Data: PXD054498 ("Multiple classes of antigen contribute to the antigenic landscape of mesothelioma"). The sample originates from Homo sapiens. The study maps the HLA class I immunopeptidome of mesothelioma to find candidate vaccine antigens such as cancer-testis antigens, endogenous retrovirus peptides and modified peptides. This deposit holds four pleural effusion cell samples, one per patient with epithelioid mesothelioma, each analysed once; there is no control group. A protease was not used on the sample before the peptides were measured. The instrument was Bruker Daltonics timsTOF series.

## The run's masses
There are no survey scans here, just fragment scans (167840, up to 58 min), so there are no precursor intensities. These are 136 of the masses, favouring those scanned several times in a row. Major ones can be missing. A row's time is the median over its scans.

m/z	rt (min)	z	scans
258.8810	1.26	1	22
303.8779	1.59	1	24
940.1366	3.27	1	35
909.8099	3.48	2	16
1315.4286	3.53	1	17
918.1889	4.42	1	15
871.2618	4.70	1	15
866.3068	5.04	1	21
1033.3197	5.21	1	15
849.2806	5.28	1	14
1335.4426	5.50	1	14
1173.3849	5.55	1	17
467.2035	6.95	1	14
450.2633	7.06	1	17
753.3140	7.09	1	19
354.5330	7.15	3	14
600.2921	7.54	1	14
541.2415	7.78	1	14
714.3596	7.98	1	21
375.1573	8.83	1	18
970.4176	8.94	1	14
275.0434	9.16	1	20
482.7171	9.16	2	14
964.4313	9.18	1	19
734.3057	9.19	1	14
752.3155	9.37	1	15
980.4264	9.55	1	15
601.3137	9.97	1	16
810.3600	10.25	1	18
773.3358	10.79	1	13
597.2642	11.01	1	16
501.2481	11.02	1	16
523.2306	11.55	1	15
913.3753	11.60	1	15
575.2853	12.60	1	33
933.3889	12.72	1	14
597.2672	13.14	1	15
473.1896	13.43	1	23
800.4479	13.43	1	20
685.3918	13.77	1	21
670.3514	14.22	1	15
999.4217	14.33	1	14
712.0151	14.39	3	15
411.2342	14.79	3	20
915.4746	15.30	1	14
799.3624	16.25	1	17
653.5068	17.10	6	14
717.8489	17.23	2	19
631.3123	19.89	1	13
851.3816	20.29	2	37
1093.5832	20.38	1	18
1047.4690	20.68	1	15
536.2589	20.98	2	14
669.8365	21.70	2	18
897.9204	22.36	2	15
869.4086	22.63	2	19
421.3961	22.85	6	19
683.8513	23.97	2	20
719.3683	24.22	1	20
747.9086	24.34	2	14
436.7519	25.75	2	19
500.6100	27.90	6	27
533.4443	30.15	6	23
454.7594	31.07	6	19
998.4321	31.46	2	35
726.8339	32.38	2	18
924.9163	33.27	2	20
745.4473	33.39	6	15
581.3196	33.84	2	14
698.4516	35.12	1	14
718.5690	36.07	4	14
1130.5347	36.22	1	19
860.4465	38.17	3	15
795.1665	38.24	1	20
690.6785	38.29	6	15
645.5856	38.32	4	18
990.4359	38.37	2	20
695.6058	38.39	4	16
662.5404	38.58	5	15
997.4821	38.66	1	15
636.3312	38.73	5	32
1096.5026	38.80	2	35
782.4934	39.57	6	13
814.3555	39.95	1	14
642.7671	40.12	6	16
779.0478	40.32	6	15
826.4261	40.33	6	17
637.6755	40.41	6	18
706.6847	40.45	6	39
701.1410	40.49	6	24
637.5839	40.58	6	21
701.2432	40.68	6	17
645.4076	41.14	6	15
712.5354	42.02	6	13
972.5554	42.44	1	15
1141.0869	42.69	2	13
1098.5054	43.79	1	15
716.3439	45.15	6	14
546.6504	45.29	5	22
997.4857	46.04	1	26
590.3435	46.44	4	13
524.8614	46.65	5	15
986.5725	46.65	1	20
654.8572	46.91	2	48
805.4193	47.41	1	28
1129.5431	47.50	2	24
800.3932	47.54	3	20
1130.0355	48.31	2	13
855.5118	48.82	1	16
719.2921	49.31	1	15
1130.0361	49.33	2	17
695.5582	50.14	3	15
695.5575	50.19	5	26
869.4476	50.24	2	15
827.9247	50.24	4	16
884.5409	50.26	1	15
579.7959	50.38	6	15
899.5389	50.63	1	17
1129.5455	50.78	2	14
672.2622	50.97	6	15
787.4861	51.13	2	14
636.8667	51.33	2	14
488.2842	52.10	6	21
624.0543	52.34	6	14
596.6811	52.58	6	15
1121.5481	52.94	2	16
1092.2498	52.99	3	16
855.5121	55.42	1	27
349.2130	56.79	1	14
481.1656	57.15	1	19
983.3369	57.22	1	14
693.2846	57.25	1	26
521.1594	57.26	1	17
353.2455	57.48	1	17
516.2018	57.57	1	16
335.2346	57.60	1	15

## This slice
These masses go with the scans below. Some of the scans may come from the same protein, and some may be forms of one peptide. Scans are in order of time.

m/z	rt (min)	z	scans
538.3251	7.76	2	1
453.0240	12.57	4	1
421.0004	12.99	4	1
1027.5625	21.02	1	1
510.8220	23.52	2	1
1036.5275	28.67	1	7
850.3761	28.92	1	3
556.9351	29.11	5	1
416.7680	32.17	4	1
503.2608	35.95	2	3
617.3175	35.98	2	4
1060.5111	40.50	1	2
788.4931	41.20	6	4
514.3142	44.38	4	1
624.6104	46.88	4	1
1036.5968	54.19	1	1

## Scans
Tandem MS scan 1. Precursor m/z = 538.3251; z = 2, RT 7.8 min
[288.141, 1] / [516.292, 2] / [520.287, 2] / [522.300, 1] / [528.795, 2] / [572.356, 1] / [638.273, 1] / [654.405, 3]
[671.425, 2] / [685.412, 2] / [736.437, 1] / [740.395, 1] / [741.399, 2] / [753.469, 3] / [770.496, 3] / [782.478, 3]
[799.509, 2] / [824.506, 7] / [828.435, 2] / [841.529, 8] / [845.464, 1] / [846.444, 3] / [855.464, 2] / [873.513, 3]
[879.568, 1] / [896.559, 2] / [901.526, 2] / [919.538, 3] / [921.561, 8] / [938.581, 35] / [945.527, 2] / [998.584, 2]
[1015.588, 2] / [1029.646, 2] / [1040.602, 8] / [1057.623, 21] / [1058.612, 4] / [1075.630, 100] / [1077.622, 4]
What it could be: {"HPAVVIRQR": "99%"}
Source protein: Large ribosomal subunit protein uL14 (RPL23, P62829)
Marked peaks:
y4 572.356
y5 671.425
y6 770.496
y7 841.529
y8 938.581
b8 901.526
y5-NH3 654.405
y6-NH3 753.469
y7-NH3 824.506
y8-NH3 921.561
b3-H2O 288.141
parent 1075.630

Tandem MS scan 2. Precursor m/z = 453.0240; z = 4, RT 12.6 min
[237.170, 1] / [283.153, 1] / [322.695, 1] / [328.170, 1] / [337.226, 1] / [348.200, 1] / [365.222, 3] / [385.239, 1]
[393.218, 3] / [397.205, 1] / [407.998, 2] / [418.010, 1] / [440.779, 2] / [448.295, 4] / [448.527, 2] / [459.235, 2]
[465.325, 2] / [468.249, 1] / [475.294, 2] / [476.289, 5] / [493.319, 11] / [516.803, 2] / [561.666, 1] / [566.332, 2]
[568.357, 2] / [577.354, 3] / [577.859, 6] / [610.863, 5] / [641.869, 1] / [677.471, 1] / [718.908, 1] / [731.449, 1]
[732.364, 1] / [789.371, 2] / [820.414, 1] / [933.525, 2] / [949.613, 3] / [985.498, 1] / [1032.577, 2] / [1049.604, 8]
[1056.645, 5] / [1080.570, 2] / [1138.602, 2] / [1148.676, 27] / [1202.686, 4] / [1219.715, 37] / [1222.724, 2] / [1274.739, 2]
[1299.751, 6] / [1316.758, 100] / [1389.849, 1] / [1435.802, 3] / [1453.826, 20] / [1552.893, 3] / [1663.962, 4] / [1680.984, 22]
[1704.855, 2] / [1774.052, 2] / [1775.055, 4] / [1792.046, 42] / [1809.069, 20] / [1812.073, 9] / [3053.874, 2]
What it could be: {"KKVHPAVVIRQRKSY": "99%"}
Source protein: Large ribosomal subunit protein uL14 (RPL23, P62829)
Marked peaks:
y3 397.205
y8 1049.604
y9 1148.676
y10 1219.715
y11 1316.758
y12 1453.826
y13 1552.893
y14 1680.984
b4 493.319
y7-NH3 933.525
y8-NH3 1032.577
y9-NH3++ 566.332
y10-NH3 1202.686
y11-NH3 1299.751
y12-H2O 1435.802
y12-NH3++ 718.908
y14-NH3 1663.962
b4-NH3 476.289
b6-NH3++ 322.695
a4 465.325
parent-H2O++++ 448.527
parent 1809.069
int(KVH) 365.222

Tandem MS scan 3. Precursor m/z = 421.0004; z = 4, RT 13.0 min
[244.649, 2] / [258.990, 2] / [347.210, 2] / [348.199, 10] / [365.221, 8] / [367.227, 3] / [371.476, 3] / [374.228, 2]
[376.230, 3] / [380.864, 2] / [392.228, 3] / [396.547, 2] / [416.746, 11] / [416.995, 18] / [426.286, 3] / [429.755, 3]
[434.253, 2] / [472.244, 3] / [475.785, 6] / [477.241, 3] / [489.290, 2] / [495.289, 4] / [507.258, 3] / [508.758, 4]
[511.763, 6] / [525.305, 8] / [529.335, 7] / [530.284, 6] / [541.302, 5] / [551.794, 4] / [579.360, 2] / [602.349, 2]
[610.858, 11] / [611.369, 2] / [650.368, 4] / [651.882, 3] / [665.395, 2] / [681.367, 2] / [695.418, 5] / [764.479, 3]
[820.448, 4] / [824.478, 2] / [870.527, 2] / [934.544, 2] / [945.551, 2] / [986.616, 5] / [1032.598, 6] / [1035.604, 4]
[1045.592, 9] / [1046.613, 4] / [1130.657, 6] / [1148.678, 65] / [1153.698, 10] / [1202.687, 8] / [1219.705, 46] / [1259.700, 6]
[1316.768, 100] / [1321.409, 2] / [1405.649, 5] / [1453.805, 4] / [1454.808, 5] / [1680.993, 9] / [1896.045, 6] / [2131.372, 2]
Against scan 2, the neutral mass is about 128.09 Da lighter. Shared peaks include scan 2's y9, y10, y11 and y12. Moved by the same mass: scan 2's b4 to 365.221 (b3 here).
What it could be: {"KVHPAVVIRQRKSY": "99%"}
Source protein: Large ribosomal subunit protein uL14 (RPL23, P62829)
Marked peaks:
y5 681.367
y7++ 475.785
y8++ 525.305
y9 1148.678
y10 1219.705
y11 1316.768
y12 1453.805
b3 365.221
y6-NH3 820.448
y8-NH3 1032.598
y9-H2O 1130.657
y10-NH3 1202.687
y11-NH3++ 650.368
b3-H2O 347.210
b3-NH3 348.199
parent-NH3++++ 416.746
parent 1680.993
int(PAVV) 367.227
parent-NH3++++ iso1 416.995
y12 iso1 1454.808

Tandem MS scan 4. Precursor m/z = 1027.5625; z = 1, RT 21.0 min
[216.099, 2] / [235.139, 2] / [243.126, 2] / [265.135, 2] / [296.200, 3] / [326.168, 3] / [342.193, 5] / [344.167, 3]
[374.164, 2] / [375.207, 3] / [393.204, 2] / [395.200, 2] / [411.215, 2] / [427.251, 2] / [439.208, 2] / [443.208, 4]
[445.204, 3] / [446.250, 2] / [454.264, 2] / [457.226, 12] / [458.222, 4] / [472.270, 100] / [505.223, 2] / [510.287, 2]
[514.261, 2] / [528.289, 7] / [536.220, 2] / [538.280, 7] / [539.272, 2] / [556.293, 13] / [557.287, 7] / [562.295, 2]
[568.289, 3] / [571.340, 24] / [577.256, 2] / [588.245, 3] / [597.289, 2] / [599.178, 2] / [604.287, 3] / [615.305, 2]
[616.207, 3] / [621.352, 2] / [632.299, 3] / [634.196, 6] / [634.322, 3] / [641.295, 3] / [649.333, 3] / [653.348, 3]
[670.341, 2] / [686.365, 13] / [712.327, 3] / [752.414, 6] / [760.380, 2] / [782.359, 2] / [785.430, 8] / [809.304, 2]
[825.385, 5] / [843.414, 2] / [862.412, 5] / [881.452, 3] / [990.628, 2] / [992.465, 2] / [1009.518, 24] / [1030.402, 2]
What it could be: {"EIVDVPVEK": "99%"}
Source protein: Leucine-rich repeat-containing protein 20 (LRRC20, Q8TCA0)
Marked peaks:
y4 472.270
y5 571.340
y6 686.365
y7 785.430
b2 243.126
b3 342.193
b4 457.226
b5 556.293
b6 653.348
b7 752.414
b8 881.452
y4-H2O 454.264
b4-H2O 439.208
b5-H2O 538.280
int(PVE) 326.168
int(VDVP) 411.215
int(IVDV) 427.251
b4 iso1 458.222
b5 iso1 557.287

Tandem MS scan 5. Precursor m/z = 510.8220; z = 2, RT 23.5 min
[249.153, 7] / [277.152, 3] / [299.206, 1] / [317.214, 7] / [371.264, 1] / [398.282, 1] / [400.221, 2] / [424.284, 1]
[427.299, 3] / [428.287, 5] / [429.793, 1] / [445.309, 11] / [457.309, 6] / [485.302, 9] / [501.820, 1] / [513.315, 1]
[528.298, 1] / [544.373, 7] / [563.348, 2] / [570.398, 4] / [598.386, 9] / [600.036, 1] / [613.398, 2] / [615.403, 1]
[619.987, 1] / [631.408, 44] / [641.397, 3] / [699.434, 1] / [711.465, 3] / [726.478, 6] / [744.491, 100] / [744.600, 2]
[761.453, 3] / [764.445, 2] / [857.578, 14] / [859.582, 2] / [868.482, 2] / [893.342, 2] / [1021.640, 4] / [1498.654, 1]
What it could be: {"YIISVKGIK": "99%"}
Source protein: Large ribosomal subunit protein uL14 (RPL23, P62829)
Marked peaks:
y3 317.214
y4 445.309
y5 544.373
y6 631.408
y7 744.491
y8 857.578
b2 277.152
b7 761.453
y3-H2O 299.206
y4-H2O 427.299
y4-NH3 428.287
y6-H2O 613.398
y7-H2O 726.478
a2 249.153
parent-H2O++ 501.820

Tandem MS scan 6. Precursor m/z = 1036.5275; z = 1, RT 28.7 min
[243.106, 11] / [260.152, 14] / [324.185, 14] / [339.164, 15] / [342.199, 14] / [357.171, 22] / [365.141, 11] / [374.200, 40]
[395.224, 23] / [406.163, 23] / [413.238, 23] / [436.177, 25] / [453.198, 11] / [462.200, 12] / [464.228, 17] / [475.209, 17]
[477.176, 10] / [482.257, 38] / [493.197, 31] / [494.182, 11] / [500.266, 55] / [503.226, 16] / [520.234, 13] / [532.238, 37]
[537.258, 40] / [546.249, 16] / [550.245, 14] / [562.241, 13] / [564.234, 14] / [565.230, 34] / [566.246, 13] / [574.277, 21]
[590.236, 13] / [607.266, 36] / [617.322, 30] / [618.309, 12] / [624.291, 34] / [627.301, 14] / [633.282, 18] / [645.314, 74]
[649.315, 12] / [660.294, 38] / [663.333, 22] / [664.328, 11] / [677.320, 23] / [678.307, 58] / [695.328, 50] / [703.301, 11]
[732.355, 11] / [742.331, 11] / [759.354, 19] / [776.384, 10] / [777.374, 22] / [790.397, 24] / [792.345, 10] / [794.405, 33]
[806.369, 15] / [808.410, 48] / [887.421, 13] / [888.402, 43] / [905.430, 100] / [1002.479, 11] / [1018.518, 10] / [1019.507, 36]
What it could be: {"EVIASYNQL": "99%"}
Source protein: Pappalysin-1 (PAPPA, Q13219)
Marked peaks:
y3 374.200
y4 537.258
y5 624.291
y6 695.328
y7 808.410
b3 342.199
b4 413.238
b5 500.266
b6 663.333
b7 777.374
b8 905.430
y4-NH3 520.234
y5-NH3 607.266
y6-H2O 677.320
y6-NH3 678.307
y7-H2O 790.397
b4-H2O 395.224
b5-H2O 482.257
b6-H2O 645.314
b7-H2O 759.354
b8-H2O 887.421
b8-NH3 888.402
parent-H2O 1018.518
parent-NH3 1019.507
int(NQ) 243.106
int(SYN) 365.141
int(YNQ) 406.163
int(ASYN) 436.177
int(SYNQ) 493.197
b6 iso1 664.328

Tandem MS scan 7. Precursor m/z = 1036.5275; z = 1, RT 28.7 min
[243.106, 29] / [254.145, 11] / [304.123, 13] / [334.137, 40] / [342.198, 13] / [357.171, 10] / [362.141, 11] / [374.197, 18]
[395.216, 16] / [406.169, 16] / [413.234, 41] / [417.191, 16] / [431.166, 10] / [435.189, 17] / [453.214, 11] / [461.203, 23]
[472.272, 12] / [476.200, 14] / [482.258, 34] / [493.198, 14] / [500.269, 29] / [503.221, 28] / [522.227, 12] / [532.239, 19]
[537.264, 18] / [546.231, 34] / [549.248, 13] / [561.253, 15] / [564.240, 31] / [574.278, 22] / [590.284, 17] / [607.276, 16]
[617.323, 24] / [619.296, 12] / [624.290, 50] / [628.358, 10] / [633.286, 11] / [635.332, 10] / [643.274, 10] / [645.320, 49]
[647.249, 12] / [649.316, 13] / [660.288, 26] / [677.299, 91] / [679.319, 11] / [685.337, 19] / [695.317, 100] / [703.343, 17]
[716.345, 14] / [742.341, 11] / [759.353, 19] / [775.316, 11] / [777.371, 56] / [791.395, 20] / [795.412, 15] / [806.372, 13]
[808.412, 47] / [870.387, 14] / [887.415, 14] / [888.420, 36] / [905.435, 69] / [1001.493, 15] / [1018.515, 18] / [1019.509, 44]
Same precursor as scan 6 and at about the same time. Shared peaks include that scan's b5, b7, b8, y3, y4, y5, y6 and y7.
What it could be: {"EVIASYNQL": "99%"}
Source protein: Pappalysin-1 (PAPPA, Q13219)
Marked peaks:
y3 374.197
y4 537.264
y5 624.290
y6 695.317
y7 808.412
b3 342.198
b4 413.234
b5 500.269
b7 777.371
b8 905.435
y5-NH3 607.276
y6-H2O 677.299
y7-NH3 791.395
b4-H2O 395.216
b5-H2O 482.258
b6-H2O 645.320
b7-H2O 759.353
b8-H2O 887.415
b8-NH3 888.420
a5 472.272
parent-H2O 1018.515
parent-NH3 1019.509
int(NQ) 243.106
int(YNQ) 406.169
int(SYNQ) 493.198

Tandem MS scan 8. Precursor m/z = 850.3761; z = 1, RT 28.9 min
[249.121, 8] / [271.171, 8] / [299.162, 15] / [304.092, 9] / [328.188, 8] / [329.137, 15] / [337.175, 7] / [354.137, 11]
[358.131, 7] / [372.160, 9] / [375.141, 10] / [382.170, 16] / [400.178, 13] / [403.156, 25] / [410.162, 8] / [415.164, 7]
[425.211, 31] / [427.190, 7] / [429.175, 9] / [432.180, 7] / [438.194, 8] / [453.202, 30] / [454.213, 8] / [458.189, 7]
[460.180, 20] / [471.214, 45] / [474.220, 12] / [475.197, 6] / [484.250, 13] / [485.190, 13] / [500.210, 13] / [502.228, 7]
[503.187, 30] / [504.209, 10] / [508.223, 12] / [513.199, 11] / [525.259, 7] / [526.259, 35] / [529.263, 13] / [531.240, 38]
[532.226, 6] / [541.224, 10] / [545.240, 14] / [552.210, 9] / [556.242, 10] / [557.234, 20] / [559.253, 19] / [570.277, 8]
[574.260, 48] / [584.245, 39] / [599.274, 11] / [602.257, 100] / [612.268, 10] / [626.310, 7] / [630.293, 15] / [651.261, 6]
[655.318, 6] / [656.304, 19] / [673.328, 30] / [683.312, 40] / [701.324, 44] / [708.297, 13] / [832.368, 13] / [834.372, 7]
What it could be: {"AAGVGDMVM": "99%"}
Source protein: Large ribosomal subunit protein uL14 (RPL23, P62829)
Marked peaks:
y2 249.121
y5 552.210
y6 651.261
y7 708.297
b4 299.162
b6 471.214
b7 602.257
b8 701.324
b6-H2O 453.202
b7-H2O 584.245
b8-H2O 683.312
a4 271.171
a7 574.260
a8 673.328
parent-H2O 832.368
int(GDM) 304.092
int(GVGD) 329.137
int(VGDM) 403.156
b6-H2O iso1 454.213

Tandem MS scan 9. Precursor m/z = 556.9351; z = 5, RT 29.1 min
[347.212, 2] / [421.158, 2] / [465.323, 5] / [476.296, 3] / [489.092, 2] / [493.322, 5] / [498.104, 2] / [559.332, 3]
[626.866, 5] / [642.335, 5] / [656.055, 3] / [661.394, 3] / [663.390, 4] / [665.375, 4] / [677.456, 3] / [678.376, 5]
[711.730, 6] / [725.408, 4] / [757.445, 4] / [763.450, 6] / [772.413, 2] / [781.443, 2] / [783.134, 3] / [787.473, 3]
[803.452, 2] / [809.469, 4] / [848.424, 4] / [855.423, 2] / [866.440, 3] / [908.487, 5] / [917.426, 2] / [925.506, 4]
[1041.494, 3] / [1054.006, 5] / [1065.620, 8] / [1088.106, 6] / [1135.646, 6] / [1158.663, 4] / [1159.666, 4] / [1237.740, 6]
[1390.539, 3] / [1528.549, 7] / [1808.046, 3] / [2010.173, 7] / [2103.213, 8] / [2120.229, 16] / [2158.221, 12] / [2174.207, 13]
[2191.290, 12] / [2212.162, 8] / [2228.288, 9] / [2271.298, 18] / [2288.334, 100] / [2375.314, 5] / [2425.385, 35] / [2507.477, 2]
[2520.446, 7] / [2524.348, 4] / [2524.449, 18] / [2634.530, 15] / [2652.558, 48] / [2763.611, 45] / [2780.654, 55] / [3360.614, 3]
Against scan 2, the neutral mass is about 971.57 Da heavier. Recurring here: scan 2's b4. Shifted by that mass: that scan's y9 to 2120.229 (y17 here), y10 to 2191.290 (y18 here), y11 to 2288.334 (y19 here), y12 to 2425.385 (y20 here), y13 to 2524.449 (y21 here).
What it could be: {"KKVHPAVVIRQRKSYRRKDGVFL": "90%"}
Source protein: Large ribosomal subunit protein uL14 (RPL23, P62829)
Marked peaks:
y6 678.376
y17 2120.229
y18 2191.290
y19 2288.334
y19+++ 763.450
y20 2425.385
y21 2524.449
y22 2652.558
b4 493.322
b6 661.394
y9-H2O 1135.646
y18-NH3 2174.207
y19-NH3 2271.298
y21-NH3 2507.477
y22-H2O 2634.530
b4-NH3 476.296
a4 465.323
parent 2780.654

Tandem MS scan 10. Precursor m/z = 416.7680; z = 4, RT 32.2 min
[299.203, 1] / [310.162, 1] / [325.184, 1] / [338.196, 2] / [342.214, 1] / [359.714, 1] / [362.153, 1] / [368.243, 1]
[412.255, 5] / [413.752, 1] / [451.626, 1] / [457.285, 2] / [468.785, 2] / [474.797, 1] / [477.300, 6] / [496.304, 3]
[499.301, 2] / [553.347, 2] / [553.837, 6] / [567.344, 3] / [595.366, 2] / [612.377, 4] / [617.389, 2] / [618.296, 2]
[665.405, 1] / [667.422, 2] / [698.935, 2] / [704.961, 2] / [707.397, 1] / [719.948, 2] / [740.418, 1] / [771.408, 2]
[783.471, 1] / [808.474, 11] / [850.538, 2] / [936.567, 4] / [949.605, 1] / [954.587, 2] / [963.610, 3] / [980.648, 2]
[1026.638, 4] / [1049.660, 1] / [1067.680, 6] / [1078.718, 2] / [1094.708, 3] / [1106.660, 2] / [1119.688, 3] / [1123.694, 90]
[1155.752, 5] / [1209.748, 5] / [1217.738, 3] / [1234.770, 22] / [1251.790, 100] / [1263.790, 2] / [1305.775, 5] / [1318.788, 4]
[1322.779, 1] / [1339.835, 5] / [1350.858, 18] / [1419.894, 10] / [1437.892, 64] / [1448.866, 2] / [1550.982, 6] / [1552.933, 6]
What it could be: {"IISVKGIKGRLNRLP": "99%"}
Source protein: Large ribosomal subunit protein uL14 (RPL23, P62829)
Marked peaks:
y5 612.377
y8++ 477.300
y10 1123.694
y11 1251.790
y12 1350.858
y13 1437.892
y14 1550.982
y7-NH3 808.474
y8-NH3 936.567
y8-NH3++ 468.785
y9-NH3 1049.660
y10-NH3 1106.660
y10-NH3++ 553.837
y11-NH3 1234.770
y12-NH3++ 667.422
int(KGI) 299.203

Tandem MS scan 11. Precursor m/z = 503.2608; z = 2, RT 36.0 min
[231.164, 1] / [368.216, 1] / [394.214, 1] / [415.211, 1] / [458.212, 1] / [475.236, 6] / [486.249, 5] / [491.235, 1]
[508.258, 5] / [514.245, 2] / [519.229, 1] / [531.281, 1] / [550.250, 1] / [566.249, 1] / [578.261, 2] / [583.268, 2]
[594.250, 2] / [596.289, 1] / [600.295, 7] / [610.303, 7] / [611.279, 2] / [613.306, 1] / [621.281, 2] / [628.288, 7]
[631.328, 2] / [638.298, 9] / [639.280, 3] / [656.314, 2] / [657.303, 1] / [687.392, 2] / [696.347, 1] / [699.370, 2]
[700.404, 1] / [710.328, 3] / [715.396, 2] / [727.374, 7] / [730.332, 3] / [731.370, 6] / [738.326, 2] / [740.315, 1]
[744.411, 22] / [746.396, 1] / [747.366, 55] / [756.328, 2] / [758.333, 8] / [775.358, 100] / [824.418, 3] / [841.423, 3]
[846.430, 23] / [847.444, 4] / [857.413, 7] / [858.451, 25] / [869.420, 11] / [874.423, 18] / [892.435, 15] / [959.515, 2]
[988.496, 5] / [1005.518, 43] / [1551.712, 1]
What it could be: {"FNGRYHVI": "99%"}
Source protein: SRSF protein kinase 1 (SRPK1, Q96SB4) (or a close relative)
Marked peaks:
y2 231.164
y3 368.216
y4 531.281
y5 687.392
y6 744.411
y7 858.451
b4 475.236
b5 638.298
b6 775.358
b7 874.423
y6-NH3 727.374
y7-NH3 841.423
b4-NH3 458.212
b5-NH3 621.281
b6-NH3 758.333
b7-NH3 857.413
a5 610.303
a6 747.366
a7 846.430
parent 1005.518
int(NGRY) 491.235
int(GRYH) 514.245
a7 iso1 847.444

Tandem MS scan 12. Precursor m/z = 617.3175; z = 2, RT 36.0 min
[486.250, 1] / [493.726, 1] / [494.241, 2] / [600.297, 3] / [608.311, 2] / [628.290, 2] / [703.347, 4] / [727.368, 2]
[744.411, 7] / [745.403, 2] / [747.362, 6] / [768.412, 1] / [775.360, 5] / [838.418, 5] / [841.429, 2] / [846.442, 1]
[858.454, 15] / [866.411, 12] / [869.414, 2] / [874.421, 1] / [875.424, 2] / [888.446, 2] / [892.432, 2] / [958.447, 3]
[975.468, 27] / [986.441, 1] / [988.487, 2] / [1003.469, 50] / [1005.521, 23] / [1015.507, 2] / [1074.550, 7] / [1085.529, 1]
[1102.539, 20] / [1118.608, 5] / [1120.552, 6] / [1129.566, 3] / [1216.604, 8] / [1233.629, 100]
Against scan 11, the neutral mass is about 228.11 Da heavier. The peaks in common include scan 11's y6 and y7. Shifted by that mass: that scan's b4 to 703.347 (b6 here), b5 to 866.411 (b7 here), b6 to 1003.469 (b8 here), b7 to 1102.539 (b9 here).
What it could be: {"DLFNGRYHVI": "99%"}
Source protein: SRSF protein kinase 1 (SRPK1, Q96SB4) (or a close relative)
Marked peaks:
y6 744.411
y7 858.454
y8 1005.521
y9 1118.608
b6 703.347
b7 866.411
b8 1003.469
b9 1102.539
y7-NH3 841.429
y8-NH3 988.487
b8-NH3 986.441
b8-NH3++ 493.726
a7 838.418
a8 975.468
a9 1074.550
parent-H2O++ 608.311
parent 1233.629
y6 iso1 745.403

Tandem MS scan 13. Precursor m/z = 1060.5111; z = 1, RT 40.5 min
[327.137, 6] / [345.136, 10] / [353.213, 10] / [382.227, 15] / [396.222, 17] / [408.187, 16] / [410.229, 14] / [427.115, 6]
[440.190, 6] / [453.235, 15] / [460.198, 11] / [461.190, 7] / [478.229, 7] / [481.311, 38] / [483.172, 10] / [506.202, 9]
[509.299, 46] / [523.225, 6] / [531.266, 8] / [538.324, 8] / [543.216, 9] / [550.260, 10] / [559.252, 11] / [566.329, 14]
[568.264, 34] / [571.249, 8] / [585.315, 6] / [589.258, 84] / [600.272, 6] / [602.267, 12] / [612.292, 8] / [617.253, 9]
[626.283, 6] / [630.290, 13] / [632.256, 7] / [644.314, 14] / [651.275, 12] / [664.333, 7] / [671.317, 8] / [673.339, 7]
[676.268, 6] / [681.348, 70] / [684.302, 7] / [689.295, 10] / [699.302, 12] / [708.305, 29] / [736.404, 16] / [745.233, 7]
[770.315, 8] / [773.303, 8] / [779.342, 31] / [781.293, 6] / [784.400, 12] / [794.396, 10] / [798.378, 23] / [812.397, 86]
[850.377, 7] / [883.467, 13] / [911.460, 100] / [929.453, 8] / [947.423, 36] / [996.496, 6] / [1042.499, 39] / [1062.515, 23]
Compared with scan 8, this peptide measures about 210.13 Da heavier. Shared peaks include scan 8's y6 and y7. Shifted by that mass: that scan's b4 to 509.299 (b6 here), b6 to 681.348 (b8 here), b7 to 812.397 (b9 here), b8 to 911.460 (b10 here).
What it could be: {"LPAAGVGDMVM": "99%"}
Source protein: Large ribosomal subunit protein uL14 (RPL23, P62829)
Marked peaks:
y6 651.275
y7 708.305
y8 779.342
y9 850.377
y10 947.423
b4 353.213
b5 410.229
b6 509.299
b7 566.329
b8 681.348
b9 812.397
b10 911.460
y10-H2O 929.453
b9-H2O 794.396
a6 481.311
a7 538.324
a9 784.400
a10 883.467
parent-H2O 1042.499
int(PAAGV) 396.222
int(PAAGVG) 453.235

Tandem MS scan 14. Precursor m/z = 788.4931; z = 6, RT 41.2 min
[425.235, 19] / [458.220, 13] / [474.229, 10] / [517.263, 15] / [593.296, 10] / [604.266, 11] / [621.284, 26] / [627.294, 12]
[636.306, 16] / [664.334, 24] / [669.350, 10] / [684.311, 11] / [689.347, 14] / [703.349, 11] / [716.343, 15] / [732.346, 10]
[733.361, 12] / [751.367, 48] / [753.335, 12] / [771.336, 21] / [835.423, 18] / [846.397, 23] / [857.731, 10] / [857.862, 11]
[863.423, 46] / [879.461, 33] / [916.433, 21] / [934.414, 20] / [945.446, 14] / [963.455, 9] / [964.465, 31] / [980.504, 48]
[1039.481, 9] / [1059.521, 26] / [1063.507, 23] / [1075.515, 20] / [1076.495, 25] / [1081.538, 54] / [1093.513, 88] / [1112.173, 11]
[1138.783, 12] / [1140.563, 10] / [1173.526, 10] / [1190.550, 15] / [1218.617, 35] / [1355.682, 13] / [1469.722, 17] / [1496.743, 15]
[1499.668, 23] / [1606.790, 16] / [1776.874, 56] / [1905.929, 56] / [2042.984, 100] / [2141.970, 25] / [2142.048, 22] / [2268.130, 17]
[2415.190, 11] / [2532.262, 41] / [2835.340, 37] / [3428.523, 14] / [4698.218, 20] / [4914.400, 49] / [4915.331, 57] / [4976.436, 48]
What it could be: unidentified

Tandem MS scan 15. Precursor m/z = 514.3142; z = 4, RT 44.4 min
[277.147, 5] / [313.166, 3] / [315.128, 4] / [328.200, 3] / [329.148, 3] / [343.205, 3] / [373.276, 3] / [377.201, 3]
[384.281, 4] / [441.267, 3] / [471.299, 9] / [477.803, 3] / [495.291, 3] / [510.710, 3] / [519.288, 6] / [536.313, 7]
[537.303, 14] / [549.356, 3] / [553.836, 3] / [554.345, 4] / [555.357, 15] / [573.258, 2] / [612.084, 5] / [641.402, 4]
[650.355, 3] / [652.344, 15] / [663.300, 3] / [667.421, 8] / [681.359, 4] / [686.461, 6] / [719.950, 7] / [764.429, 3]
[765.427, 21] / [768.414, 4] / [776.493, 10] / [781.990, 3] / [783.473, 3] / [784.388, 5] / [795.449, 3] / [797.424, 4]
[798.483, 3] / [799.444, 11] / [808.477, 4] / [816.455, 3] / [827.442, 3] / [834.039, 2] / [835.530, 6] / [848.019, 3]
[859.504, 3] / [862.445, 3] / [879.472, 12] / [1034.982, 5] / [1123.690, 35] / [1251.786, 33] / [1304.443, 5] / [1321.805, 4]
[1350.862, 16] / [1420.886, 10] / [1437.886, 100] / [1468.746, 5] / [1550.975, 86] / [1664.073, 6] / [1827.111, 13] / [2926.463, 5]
Against scan 10, this peptide measures about 390.18 Da heavier. The peaks in common include scan 10's y10, y11, y12, y13 and y14.
What it could be: {"NLYIISVKGIKGRLNRLP": "90%"}
Source protein: Large ribosomal subunit protein uL14 (RPL23, P62829)
Marked peaks:
y10 1123.690
y11 1251.786
y12 1350.862
y13 1437.886
y14 1550.975
y15 1664.073
y15+++ 555.357
y16 1827.111
y7-NH3 808.477
y10-NH3++ 553.836
y12-NH3++ 667.421
y13-NH3 1420.886

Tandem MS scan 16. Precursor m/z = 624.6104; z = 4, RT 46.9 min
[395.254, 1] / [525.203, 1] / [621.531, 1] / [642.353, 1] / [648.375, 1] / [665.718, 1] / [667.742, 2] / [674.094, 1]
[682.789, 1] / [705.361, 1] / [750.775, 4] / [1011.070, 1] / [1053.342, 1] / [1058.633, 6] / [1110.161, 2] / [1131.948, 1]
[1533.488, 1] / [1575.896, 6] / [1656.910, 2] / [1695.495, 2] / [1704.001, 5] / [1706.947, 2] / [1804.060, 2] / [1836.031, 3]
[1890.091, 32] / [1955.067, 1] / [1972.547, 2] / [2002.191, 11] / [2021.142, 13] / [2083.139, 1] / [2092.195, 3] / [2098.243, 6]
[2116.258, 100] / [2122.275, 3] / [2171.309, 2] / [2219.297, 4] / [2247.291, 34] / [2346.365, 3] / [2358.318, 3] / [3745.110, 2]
Relative to scan 13, the neutral mass is about 1434.91 Da heavier. Moved by the same mass: scan 13's b8 to 2116.258 (b21 here), b9 to 2247.291 (b22 here), b10 to 2346.365 (b23 here).
What it could be: {"IISVKGIKGRLNRLPAAGVGDMVM": "90%"}
Source protein: Large ribosomal subunit protein uL14 (RPL23, P62829)
Marked peaks:
y19 1955.067
y20 2083.139
b20+++ 667.742
b21 2116.258
b21++ 1058.633
b22 2247.291
b23 2346.365
b4-H2O 395.254
b21-H2O 2098.243
a22 2219.297

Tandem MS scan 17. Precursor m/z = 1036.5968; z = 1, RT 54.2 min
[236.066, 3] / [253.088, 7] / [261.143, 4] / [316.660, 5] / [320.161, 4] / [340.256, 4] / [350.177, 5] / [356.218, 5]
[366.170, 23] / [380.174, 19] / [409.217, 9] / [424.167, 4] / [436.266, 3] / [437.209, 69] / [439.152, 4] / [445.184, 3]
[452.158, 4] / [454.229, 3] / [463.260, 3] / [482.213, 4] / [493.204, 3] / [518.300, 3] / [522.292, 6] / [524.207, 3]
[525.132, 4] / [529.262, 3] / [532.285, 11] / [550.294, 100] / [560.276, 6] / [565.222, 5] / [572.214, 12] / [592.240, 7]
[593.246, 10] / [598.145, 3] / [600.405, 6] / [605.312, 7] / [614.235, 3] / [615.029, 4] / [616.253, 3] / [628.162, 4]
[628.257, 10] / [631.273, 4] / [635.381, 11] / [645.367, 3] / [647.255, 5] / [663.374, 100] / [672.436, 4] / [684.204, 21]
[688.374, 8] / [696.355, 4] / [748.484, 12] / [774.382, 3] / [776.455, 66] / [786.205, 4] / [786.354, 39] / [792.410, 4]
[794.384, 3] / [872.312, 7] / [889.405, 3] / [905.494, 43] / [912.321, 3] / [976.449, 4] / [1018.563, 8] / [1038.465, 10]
What it could be: {"DHIALIIEL": "99%"}
Source protein: SRSF protein kinase 1 (SRPK1, Q96SB4)
Marked peaks:
y2 261.143
y5 600.405
b2 253.088
b3 366.170
b4 437.209
b5 550.294
b6 663.374
b7 776.455
b8 905.494
y3-H2O 356.218
b5-H2O 532.285
b6-H2O 645.367
a4 409.217
a5 522.292
a6 635.381
parent-H2O 1018.563
int(LII) 340.256

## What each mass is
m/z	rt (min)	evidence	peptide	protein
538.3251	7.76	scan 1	HPAVVIRQR	RPL23
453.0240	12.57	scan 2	KKVHPAVVIRQRKSY	RPL23
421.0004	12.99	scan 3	KVHPAVVIRQRKSY	RPL23
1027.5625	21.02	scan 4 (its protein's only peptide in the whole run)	EIVDVPVEK	LRRC20 (rests on one peptide)
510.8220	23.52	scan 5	YIISVKGIK	RPL23
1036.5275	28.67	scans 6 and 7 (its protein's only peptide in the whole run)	EVIASYNQL	PAPPA (rests on one peptide)
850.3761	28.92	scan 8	AAGVGDMVM	RPL23
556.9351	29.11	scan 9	KKVHPAVVIRQRKSYRRKDGVFL	RPL23
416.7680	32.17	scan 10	IISVKGIKGRLNRLP	RPL23
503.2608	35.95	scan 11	FNGRYHVI	SRPK1 (or a close relative)
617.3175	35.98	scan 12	DLFNGRYHVI	SRPK1 (or a close relative)
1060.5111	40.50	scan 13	LPAAGVGDMVM	RPL23
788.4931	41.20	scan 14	no label	-
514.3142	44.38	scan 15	NLYIISVKGIKGRLNRLP	RPL23
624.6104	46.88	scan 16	IISVKGIKGRLNRLPAAGVGDMVM	RPL23
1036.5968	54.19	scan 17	DHIALIIEL	SRPK1

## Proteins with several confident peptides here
- Scans 1, 2, 3, 5, 8, 9, 10, 13, 15 and 16: 10 peptides of Large ribosomal subunit protein uL14 (RPL23, P62829). These scans cover residues 36-62 and 74-96 of its 140 residues.
- Scans 11, 12 and 17: 3 peptides of SRSF protein kinase 1 (SRPK1, Q96SB4). These scans cover residues 74-83 and 564-572 of its 655 residues. 2 of the peptides could also come from a close relative.